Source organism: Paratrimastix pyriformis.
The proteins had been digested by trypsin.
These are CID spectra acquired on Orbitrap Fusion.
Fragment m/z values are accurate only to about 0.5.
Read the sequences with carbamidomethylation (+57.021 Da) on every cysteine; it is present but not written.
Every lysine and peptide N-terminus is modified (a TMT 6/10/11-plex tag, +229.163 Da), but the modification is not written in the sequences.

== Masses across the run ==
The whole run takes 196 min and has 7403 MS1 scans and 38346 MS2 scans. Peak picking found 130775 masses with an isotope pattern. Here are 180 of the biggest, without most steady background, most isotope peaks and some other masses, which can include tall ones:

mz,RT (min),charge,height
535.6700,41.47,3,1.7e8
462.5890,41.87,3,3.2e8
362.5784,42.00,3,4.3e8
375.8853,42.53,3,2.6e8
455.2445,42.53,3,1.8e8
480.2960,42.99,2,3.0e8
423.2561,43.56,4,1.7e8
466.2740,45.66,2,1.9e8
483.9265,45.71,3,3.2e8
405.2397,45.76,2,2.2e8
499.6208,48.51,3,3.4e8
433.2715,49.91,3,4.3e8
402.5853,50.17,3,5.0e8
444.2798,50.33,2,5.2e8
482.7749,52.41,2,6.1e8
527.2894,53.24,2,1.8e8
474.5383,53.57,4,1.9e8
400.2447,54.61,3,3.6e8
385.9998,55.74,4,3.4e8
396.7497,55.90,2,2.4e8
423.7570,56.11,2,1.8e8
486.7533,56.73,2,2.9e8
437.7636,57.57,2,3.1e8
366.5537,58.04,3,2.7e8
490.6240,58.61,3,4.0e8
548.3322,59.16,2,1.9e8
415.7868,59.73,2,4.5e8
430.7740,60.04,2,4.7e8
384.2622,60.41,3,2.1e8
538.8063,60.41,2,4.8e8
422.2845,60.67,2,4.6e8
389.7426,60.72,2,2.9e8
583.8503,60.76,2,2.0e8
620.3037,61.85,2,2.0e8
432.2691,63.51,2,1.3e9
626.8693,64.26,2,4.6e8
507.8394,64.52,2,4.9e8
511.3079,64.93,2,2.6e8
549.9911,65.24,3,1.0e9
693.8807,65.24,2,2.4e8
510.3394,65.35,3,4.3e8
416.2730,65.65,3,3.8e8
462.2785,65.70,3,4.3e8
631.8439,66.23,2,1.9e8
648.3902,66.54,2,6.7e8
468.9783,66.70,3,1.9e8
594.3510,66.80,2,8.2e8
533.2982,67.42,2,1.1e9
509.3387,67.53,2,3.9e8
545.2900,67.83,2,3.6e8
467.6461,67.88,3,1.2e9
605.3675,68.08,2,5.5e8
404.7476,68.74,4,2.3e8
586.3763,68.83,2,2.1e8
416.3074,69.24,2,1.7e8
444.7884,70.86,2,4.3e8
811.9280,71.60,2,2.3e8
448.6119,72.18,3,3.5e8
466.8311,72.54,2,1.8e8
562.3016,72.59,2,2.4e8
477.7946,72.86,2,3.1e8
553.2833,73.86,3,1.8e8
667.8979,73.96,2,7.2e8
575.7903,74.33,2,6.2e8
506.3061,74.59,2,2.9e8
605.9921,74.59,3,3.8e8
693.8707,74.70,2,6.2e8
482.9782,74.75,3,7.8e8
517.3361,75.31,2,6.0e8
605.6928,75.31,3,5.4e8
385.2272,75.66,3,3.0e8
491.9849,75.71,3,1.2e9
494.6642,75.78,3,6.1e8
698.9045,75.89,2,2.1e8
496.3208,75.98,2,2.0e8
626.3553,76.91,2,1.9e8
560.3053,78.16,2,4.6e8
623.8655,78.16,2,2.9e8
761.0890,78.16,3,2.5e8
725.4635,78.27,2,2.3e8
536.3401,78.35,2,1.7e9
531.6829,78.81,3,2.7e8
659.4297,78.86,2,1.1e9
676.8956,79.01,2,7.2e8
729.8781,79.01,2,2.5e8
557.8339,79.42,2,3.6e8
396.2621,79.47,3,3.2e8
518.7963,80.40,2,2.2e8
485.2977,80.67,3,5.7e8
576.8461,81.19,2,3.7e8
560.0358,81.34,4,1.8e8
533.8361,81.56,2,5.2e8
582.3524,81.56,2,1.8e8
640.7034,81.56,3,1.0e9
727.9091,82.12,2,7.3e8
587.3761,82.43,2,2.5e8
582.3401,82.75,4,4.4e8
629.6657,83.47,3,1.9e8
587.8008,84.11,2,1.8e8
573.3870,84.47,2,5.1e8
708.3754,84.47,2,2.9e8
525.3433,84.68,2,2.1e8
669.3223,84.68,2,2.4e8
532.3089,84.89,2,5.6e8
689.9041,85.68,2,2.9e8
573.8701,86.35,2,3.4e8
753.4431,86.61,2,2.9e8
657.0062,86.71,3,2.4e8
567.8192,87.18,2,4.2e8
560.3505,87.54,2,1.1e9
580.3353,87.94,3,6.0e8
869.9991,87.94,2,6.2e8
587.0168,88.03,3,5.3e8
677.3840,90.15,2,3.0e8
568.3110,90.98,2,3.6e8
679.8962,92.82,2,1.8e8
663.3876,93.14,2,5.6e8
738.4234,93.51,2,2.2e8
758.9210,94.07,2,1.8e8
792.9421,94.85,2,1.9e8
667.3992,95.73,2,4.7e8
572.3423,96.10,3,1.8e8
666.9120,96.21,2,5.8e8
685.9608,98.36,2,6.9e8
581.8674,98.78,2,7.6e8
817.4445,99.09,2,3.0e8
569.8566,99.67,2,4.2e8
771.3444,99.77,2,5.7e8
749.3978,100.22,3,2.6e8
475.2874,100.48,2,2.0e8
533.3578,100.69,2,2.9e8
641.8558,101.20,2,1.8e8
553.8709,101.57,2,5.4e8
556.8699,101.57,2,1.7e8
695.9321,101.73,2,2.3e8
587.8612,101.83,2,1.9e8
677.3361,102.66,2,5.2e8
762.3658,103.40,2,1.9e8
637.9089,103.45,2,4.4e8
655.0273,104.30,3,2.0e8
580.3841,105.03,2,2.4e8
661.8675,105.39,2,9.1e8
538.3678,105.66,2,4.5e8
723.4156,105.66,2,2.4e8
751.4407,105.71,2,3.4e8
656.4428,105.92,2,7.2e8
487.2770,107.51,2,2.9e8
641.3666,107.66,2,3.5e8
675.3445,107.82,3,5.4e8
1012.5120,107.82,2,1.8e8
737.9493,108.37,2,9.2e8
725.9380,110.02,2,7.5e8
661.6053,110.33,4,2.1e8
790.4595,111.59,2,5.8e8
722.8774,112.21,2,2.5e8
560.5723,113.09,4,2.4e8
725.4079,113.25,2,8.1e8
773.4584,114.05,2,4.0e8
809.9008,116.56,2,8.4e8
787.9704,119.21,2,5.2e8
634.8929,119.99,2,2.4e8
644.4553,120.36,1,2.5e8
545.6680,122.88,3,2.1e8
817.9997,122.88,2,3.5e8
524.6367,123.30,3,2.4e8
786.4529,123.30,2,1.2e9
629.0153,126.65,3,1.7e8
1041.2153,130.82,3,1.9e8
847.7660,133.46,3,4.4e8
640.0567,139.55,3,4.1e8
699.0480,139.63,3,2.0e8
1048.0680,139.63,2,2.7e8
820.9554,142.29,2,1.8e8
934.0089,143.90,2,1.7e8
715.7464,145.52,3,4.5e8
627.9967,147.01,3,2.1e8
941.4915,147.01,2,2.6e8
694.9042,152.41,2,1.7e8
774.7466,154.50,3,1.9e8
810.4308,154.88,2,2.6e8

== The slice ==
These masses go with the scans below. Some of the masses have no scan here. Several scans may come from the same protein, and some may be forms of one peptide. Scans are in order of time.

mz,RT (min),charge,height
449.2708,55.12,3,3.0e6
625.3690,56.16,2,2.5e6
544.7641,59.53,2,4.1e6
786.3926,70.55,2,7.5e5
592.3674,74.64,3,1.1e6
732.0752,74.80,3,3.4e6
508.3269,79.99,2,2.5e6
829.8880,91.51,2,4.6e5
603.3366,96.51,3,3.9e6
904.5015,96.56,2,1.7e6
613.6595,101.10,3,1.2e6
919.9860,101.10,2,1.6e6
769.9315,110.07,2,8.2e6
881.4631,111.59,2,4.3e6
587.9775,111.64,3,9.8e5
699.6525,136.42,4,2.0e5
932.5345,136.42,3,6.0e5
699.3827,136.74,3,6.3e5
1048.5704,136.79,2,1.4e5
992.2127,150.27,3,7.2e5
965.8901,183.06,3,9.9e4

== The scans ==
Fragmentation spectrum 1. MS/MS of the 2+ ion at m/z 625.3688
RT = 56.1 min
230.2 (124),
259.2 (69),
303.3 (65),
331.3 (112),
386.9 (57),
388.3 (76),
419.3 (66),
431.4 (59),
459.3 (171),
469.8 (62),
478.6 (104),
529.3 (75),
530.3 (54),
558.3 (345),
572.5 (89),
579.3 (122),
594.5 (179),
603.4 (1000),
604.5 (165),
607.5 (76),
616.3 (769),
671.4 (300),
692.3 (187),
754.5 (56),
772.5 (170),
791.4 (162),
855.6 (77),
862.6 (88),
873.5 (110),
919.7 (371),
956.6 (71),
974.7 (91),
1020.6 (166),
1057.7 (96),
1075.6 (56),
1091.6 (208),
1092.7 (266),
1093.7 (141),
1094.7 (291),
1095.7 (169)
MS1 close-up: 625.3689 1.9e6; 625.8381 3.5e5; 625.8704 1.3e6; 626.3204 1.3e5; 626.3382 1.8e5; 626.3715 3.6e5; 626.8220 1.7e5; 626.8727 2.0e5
Possible sequences:
1) TGAVITTTTR: very strong, 99%
Assignments: 579.3 y5; 692.3 y6 +I; 791.4 y7 +V; 862.6 y8 +A; 919.7 y9 +G; 331.3 b1 +T; 388.3 b2 +G; 459.3 b3 +A; 558.3 b4 +V; 671.4 b5 +I; 772.5 b6 +T; 873.5 b7 +T; 974.7 b8 +T; 1075.6 b9 +T; 259.2 y2-NH3; 754.5 b6-H2O; 855.6 b7-H2O; 956.6 b8-H2O; 1057.7 b9-H2O; 303.3 a1; 431.4 a3; 616.3 prec-H2O^2+

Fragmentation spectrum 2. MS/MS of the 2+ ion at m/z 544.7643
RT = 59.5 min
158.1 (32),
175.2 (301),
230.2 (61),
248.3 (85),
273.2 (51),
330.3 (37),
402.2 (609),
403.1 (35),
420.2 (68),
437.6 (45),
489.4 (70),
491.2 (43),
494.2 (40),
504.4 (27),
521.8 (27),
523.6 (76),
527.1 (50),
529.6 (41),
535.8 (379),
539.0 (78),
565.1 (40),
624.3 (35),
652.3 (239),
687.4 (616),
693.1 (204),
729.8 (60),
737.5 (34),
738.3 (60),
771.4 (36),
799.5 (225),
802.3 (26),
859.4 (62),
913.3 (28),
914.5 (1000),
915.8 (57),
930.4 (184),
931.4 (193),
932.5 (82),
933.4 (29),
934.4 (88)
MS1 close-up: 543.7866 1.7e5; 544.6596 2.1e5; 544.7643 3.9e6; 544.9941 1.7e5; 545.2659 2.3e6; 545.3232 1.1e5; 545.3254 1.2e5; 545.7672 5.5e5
Possible sequences:
1) GDSYFDR: very strong, 99%
Assignments: 175.2 y1 +R; 687.4 y5; 802.3 y6 +D; 402.2 b2 +GD; 489.4 b3 +S; 652.3 b4 +Y; 799.5 b5 +F; 914.5 b6 +D; 158.1 y1-NH3; 273.2 y2-NH3; 420.2 y3-NH3; 535.8 prec-H2O^2+; 403.1 b2 isotope

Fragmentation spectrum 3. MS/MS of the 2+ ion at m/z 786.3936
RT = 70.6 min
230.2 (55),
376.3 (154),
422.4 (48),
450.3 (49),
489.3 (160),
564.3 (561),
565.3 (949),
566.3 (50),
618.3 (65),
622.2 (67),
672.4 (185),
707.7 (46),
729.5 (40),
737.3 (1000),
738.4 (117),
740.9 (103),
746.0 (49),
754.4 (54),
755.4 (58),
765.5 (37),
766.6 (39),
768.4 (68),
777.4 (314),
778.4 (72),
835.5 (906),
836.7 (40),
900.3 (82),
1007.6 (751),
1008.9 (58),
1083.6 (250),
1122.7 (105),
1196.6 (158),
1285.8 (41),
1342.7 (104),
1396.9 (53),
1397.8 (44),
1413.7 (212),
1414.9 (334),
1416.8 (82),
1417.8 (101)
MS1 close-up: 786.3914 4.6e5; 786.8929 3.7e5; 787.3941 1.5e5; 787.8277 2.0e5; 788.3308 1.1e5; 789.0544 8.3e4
Possible sequences:
1) GYDGDGCELK: very strong, 99%
Assignments: 376.3 y1 +K; 489.3 y2 +L; 618.3 y3 +E; 835.5 y5 +GC; 1007.6 y7 +GD; 1122.7 y8 +D; 1285.8 y9 +Y; 450.3 b2 +GY; 565.3 b3 +D; 622.2 b4 +G; 737.3 b5 +D; 1083.6 b8 +GCE; 1196.6 b9 +L; 422.4 a2; 777.4 prec-H2O^2+; 566.3 b3 isotope; 738.4 b5 isotope; 836.7 y5 isotope

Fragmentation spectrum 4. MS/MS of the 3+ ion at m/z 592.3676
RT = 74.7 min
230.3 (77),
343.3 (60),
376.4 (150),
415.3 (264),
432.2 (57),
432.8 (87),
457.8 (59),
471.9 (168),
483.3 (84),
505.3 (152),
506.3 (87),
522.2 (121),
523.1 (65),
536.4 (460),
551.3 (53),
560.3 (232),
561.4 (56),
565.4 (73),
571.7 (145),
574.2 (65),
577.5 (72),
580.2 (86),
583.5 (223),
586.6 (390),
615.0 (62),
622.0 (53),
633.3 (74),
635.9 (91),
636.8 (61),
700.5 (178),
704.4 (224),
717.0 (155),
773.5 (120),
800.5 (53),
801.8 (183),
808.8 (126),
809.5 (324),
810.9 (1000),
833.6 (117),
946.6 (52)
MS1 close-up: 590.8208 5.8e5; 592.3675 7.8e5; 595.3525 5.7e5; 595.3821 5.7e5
Possible sequences:
1) IKELEAQEK: very strong, 99%
Assignments: 376.4 y1 +K; 505.3 y2 +E; 633.3 y3 +Q; 704.4 y4 +A; 833.6 y5 +E; 946.6 y6 +L; 717.0 y8^2+ +KE; 343.3 b1 +I; 415.3 b3^2+ +KE; 471.9 b4^2+ +L; 536.4 b5^2+ +E; 571.7 b6^2+ +A; 635.9 b7^2+ +Q; 700.5 b2 or b8^2+; 586.6 prec-H2O^3+

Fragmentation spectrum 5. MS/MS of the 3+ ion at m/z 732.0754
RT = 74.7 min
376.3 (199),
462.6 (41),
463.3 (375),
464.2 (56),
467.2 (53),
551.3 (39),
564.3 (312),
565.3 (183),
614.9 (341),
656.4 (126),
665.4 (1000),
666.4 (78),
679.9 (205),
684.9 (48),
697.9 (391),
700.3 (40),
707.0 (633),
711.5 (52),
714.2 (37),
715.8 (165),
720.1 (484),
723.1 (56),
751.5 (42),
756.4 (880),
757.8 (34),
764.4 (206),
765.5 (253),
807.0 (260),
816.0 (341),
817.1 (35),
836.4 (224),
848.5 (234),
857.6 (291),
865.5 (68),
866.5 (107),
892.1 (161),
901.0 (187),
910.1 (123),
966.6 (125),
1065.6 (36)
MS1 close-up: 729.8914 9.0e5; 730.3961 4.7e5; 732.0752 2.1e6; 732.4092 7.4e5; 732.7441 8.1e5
Possible sequences:
1) QPHDEPPVVTTVTTSK: very strong, 99%
Assignments: 376.3 y1 +K; 463.3 y2 +S; 564.3 y3 +T; 665.4 y4 +T; 764.4 y5 +V; 865.5 y6 +T; 966.6 y7 +T; 1065.6 y8 +V; 679.9 y11^2+ +PPV; 836.4 b5; 467.2 b6^2+ +P; 614.9 b9^2+ +PVV; 715.8 b11^2+ +TT; 765.5 b12^2+ +V; 816.0 b13^2+ +T; 866.5 b14^2+ +T; 848.5 y6-NH3; 656.4 b10-H2O^2+; 707.0 b11-H2O^2+; 756.4 b12-H2O^2+; 807.0 b13-H2O^2+; 857.6 b14-H2O^2+; 901.0 b15-H2O^2+; 910.1 b15^2+ or y15-H2O^2+; 464.2 y2 isotope; 666.4 y4 isotope

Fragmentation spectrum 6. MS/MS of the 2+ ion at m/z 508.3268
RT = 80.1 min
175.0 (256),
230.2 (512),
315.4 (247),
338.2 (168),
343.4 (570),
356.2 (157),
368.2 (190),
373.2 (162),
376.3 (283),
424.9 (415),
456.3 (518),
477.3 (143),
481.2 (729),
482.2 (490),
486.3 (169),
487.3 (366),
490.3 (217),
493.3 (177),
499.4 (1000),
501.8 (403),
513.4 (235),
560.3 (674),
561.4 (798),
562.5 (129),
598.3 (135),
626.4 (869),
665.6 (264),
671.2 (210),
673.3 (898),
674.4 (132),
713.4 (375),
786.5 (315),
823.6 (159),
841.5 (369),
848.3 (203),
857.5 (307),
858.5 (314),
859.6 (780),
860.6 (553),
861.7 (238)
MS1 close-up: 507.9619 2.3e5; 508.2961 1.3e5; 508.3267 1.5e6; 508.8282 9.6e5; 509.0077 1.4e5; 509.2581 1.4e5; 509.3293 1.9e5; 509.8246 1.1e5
Possible sequences:
1) LIGLSQR: moderate, 70%
2) IIGLSQR: very weak, 30%
Assignments under the best match: 175.0 y1 +R; 560.3 y5; 673.3 y6 +I; 456.3 b2 +LI; 513.4 b3 +G; 626.4 b4 +L; 713.4 b5 +S; 841.5 b6 +Q; 373.2 y3-NH3; 486.3 y4-NH3; 823.6 b6-H2O; 499.4 prec-H2O^2+; 674.4 y6 isotope

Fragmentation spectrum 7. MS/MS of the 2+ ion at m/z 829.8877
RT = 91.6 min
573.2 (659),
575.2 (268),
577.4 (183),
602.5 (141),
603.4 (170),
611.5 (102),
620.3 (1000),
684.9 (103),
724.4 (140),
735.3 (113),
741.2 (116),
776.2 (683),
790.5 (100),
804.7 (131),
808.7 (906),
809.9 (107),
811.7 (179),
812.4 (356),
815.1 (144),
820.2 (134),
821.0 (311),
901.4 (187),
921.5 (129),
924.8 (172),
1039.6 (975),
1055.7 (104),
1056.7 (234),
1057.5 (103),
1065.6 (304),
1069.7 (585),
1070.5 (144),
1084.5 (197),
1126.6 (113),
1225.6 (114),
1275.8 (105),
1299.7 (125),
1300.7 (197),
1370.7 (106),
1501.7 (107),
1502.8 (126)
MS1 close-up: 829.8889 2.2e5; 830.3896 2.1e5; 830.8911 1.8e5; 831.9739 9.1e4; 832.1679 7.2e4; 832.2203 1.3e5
Possible sequences:
1) ESEYWDSVQMR: very strong, 99%
Assignments: 620.3 y5; 735.3 y6 +D; 921.5 y7 +W; 1084.5 y8 +Y; 1300.7 y10 +SE; 575.2 b3 +ESE; 1039.6 b6 +YWD; 1126.6 b7 +S; 1225.6 b8 +V; 603.4 y5-NH3; 821.0 prec-H2O^2+

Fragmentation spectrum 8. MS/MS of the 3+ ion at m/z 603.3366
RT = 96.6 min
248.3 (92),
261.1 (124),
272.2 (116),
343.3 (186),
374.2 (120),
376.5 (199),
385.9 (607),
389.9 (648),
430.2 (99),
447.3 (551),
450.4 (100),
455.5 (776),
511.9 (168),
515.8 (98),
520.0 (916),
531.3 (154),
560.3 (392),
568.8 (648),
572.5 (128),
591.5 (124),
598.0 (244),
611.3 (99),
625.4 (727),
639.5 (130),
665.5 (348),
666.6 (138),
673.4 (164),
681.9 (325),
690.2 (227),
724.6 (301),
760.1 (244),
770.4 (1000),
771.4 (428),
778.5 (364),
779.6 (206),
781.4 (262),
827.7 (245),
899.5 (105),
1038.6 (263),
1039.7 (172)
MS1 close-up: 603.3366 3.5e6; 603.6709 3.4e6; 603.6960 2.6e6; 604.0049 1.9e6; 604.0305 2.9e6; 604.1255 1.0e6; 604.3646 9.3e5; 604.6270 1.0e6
Possible sequences:
1) AAPPVLMEPAATSAPR: very strong, 99%
Assignments: 272.2 y2 +PR; 343.3 y3 +A; 430.2 y4 +S; 531.3 y5 +T; 673.4 y7 +AA; 770.4 y8 +P; 385.9 y8^2+; 899.5 y9 +E; 450.4 y9^2+; 515.8 y10^2+ +M; 572.5 y11^2+ +L; 665.5 b5; 778.5 b6 +L; 389.9 b6^2+; 455.5 b7^2+ +M; 1038.6 b8 +E; 520.0 b8^2+; 568.8 b9^2+ +P; 639.5 b11^2+ +AA; 690.2 b12^2+ +T; 724.6 b13-H2O^2+; 760.1 b14-H2O^2+; 666.6 b5 isotope; 771.4 y8 isotope; 779.6 b6 isotope; 1039.7 b8 isotope

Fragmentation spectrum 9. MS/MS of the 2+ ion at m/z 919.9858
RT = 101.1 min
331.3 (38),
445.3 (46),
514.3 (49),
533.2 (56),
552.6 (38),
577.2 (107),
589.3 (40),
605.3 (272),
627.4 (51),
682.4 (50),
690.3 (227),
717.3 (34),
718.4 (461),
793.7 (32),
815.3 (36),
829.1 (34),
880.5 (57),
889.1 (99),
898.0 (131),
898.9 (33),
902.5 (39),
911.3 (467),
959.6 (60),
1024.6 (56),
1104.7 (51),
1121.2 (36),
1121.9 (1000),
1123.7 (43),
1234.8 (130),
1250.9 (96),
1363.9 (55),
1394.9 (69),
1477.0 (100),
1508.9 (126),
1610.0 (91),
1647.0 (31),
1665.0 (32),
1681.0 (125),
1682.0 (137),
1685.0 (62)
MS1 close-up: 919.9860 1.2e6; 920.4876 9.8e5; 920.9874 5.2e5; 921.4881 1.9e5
Possible sequences:
1) TNCLPGSYQLLTSR: very strong, 99%
Assignments: 589.3 y5; 880.5 y7 +YQ; 1024.6 y9 +GS; 1121.9 y10 +P; 1234.8 y11 +L; 1394.9 y12 +C; 1508.9 y13 +N; 331.3 b1 +T; 445.3 b2 +N; 605.3 b3 +C; 718.4 b4 +L; 815.3 b5 +P; 959.6 b7 +GS; 1250.9 b9 +YQ; 1363.9 b10 +L; 1477.0 b11 +L; 1665.0 b13 +TS; 552.6 y10-H2O^2+; 1647.0 b13-H2O; 577.2 a3; 690.3 a4; 911.3 prec-H2O^2+

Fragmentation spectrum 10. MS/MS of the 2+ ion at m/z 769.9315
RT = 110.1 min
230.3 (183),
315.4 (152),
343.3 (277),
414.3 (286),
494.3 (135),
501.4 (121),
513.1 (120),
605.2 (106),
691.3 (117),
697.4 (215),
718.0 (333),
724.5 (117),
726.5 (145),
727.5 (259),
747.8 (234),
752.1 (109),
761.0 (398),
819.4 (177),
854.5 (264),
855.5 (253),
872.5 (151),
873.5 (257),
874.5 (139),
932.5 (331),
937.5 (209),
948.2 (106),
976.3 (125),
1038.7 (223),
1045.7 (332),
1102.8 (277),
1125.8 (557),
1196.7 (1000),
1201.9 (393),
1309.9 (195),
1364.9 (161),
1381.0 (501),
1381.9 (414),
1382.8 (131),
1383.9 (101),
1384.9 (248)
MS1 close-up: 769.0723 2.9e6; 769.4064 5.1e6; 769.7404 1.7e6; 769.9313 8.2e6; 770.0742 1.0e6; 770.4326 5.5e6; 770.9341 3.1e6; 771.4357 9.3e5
Possible sequences:
1) LASTCGLLGVYR: very strong, 99%
Assignments: 494.3 y4; 937.5 y8; 1038.7 y9 +T; 1125.8 y10 +S; 1196.7 y11 +A; 343.3 b1 +L; 414.3 b2 +A; 501.4 b3 +S; 819.4 b6 +TCG; 932.5 b7 +L; 1045.7 b8 +L; 1102.8 b9 +G; 1201.9 b10 +V; 1364.9 b11 +Y; 315.4 a1; 761.0 prec-H2O^2+

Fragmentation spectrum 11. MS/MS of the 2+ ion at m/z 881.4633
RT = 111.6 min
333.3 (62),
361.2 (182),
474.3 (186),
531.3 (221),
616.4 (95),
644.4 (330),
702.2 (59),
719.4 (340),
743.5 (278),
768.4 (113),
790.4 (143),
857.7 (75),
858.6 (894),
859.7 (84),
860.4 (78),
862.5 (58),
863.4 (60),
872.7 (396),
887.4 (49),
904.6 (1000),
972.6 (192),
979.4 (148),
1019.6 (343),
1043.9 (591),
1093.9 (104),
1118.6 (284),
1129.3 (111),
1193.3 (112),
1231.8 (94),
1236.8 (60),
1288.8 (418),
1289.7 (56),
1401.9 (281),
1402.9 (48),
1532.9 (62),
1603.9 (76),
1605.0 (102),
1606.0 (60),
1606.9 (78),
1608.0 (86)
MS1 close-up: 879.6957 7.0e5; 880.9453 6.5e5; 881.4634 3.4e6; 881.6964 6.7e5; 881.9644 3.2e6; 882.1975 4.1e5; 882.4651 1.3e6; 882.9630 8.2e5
Possible sequences:
1) MLGLVDNAPGMSTAR: very strong, 99%
Assignments: 719.4 y7; 790.4 y8 +A; 904.6 y9 +N; 1019.6 y10 +D; 1118.6 y11 +V; 1231.8 y12 +L; 1288.8 y13 +G; 1401.9 y14 +L; 361.2 b1 +M; 474.3 b2 +L; 531.3 b3 +G; 644.4 b4 +L; 743.5 b5 +V; 858.6 b6 +D; 972.6 b7 +N; 1043.9 b8 +A; 702.2 y7-NH3; 887.4 y9-NH3; 333.3 a1; 616.4 a4 or y12^2+; 872.7 prec-H2O^2+; 859.7 b6 isotope; 1289.7 y13 isotope; 1402.9 y14 isotope

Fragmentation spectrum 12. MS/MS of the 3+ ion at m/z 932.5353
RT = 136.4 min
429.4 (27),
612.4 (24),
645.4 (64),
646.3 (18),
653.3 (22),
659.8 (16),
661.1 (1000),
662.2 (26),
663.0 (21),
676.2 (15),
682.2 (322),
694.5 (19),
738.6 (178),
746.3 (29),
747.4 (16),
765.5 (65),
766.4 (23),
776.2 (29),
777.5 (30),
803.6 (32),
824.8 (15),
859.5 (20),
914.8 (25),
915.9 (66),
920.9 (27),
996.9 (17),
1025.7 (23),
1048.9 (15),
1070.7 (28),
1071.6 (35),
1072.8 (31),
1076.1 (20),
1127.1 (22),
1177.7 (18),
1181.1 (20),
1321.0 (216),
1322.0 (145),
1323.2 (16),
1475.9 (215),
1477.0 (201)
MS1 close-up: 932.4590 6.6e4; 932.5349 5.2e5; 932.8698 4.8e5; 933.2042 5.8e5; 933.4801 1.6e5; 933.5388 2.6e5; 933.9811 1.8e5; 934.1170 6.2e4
Possible sequences:
1) AQPPAAPWEQGLPPPVALTPATK: very strong, 99%
Assignments: 645.4 y4; 612.4 y10^2+; 1321.0 y11 +P; 661.1 y11^2+; 429.4 b2 +AQ; 694.5 b5 +PPA; 765.5 b6 +A; 1177.7 b9 +PWE; 682.2 b11^2+ +QG; 1475.9 b12 +L; 738.6 b12^2+; 1025.7 b18^2+; 1076.1 b19^2+ +T; 646.3 y4 isotope; 766.4 b6 isotope; 1322.0 y11 isotope; 1477.0 b12 isotope

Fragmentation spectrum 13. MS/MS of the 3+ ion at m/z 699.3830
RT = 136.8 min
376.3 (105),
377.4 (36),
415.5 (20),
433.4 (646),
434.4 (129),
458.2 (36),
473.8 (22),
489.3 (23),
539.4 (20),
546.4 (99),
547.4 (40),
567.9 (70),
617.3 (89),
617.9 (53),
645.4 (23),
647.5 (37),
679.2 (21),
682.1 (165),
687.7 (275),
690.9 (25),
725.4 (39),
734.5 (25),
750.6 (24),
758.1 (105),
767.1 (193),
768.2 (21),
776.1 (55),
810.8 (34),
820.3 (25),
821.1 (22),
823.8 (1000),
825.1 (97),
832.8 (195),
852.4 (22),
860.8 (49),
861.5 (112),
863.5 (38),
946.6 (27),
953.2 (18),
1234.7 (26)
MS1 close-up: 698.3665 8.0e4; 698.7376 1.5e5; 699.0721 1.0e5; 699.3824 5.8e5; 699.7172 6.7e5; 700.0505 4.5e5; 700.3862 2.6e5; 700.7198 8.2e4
Possible sequences:
1) VLGMMGGAMGVESTLGK: strong, 90%
Assignments: 376.3 y1 +K; 433.4 y2 +G; 546.4 y3 +L; 647.5 y4 +T; 734.5 y5 +S; 863.5 y6 +E; 946.6 b8; 473.8 b8^2+; 567.9 b10^2+ +MG; 617.3 b11^2+ +V; 682.1 b12^2+ +E; 776.1 b14^2+ +ST; 832.8 b15^2+ +L; 767.1 b14-H2O^2+; 823.8 b15-H2O^2+; 377.4 y1 isotope; 434.4 y2 isotope; 547.4 y3 isotope

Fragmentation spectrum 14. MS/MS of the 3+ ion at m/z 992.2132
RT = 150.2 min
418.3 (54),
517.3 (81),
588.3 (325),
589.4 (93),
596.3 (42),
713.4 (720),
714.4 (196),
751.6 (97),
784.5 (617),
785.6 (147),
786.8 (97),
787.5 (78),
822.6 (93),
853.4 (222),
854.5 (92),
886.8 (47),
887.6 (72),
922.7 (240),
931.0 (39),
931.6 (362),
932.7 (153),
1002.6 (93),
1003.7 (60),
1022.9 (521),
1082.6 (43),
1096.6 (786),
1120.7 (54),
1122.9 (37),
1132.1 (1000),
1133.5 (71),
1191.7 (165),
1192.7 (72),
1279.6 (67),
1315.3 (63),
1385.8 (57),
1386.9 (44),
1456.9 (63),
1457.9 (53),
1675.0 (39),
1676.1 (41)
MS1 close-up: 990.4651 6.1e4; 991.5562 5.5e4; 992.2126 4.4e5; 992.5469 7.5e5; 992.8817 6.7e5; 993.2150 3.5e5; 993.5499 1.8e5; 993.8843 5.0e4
Possible sequences:
1) TVSAPPAPQLPAAAAAEAEAFAPVVATAR: strong, 90%
Assignments: 418.3 y4; 713.4 y7 +PVV; 784.5 y8 +A; 931.6 y9 +F; 1002.6 y10 +A; 588.3 b4; 853.4 b7 +PPA; 1191.7 b10 +PQL; 596.3 b10^2+; 751.6 b14^2+; 822.6 b16^2+ +AA; 922.7 b18^2+ +EA; 1022.9 b20^2+ +EA; 1096.6 b21^2+ +F; 1132.1 b22^2+ +A; 1385.8 y14-NH3; 517.3 y5 or b3; 589.4 b4 isotope; 714.4 y7 isotope; 785.6 y8 isotope; 854.5 b7 isotope; 932.7 y9 isotope; 1003.7 y10 isotope; 1192.7 b10 isotope; 1386.9 y14-NH3 isotope

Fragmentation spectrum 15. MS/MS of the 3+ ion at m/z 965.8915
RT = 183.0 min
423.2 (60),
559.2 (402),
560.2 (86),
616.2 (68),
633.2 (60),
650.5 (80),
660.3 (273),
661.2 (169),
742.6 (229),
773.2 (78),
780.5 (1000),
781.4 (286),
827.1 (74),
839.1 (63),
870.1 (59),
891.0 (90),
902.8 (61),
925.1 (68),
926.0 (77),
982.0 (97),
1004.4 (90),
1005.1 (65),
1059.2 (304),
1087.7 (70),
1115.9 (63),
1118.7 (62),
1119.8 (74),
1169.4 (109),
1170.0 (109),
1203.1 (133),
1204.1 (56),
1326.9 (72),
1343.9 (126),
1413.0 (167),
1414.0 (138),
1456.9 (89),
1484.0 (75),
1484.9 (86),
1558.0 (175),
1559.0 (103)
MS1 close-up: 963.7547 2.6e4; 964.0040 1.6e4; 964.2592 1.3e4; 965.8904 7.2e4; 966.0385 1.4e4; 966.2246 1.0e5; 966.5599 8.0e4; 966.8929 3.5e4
Possible sequences: no reliable match

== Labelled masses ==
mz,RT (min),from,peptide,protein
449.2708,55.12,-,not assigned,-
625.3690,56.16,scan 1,TGAVITTTTR,PAS domain S-box protein (A0ABQ8UHE1)
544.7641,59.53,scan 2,GDSYFDR,CUB domain-containing protein (A0ABQ8UVL7)
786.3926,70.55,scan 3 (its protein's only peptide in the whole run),GYDGDGCELK,Wdr31 protein (A0ABQ8U7Z1) (rests on one peptide)
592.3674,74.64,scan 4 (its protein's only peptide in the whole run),IKELEAQEK,Wbp11/ELF5/Saf1 N-terminal domain-containing protein (A0ABQ8UFK1) (rests on one peptide)
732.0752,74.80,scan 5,QPHDEPPVVTTVTTSK,PAS domain S-box protein (A0ABQ8UHE1)
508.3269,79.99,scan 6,LIGLSQR (I or L uncertain),Calcyclin-binding protein (A0ABQ8UVI5)
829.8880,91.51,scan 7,ESEYWDSVQMR,Calcyclin-binding protein (A0ABQ8UVI5)
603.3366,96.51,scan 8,AAPPVLMEPAATSAPR,PAS domain S-box protein (A0ABQ8UHE1)
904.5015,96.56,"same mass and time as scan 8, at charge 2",AAPPVLMEPAATSAPR,PAS domain S-box protein (A0ABQ8UHE1)
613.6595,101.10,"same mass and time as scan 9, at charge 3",TNCLPGSYQLLTSR,CUB domain-containing protein (A0ABQ8UVL7)
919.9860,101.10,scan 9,TNCLPGSYQLLTSR,CUB domain-containing protein (A0ABQ8UVL7)
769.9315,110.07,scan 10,LASTCGLLGVYR,CUB domain-containing protein (A0ABQ8UVL7)
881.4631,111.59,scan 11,MLGLVDNAPGMSTAR,PAS domain S-box protein (A0ABQ8UHE1)
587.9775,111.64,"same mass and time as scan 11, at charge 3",MLGLVDNAPGMSTAR,PAS domain S-box protein (A0ABQ8UHE1)
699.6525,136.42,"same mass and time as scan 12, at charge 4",AQPPAAPWEQGLPPPVALTPATK,Importin beta-2 subunit family protein (A0ABQ8UVJ9)
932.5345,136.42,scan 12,AQPPAAPWEQGLPPPVALTPATK,Importin beta-2 subunit family protein (A0ABQ8UVJ9)
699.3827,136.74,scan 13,VLGMMGGAMGVESTLGK,PAS domain S-box protein (A0ABQ8UHE1)
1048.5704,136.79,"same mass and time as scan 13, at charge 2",VLGMMGGAMGVESTLGK,PAS domain S-box protein (A0ABQ8UHE1)
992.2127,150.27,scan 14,TVSAPPAPQLPAAAAAEAEAFAPVVATAR,Importin beta-2 subunit family protein (A0ABQ8UVJ9)
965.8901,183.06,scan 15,not assigned,-

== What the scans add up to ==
- Scans 1, 5, 8, 11 and 13: 5 peptides of PAS domain S-box protein (PAPYR_6182, A0ABQ8UHE1). These scans cover residues 720-734, 819-834, 1097-1106, 1109-1124 and 1302-1318 of its 1732 residues.
- Scans 2, 9 and 10: 3 peptides of CUB domain-containing protein (PAPYR_1095, A0ABQ8UVL7). These scans cover residues 22-35, 424-430 and 502-513 of its 829 residues.
- Scans 6 and 7: 2 peptides of Calcyclin-binding protein (PAPYR_557, A0ABQ8UVI5). These scans cover residues 55-61 and 191-201 of its 434 residues.
- Scans 12 and 14: 2 peptides of Importin beta-2 subunit family protein (PAPYR_370, A0ABQ8UVJ9). These scans cover residues 729-751 and 1120-1148 of its 1204 residues.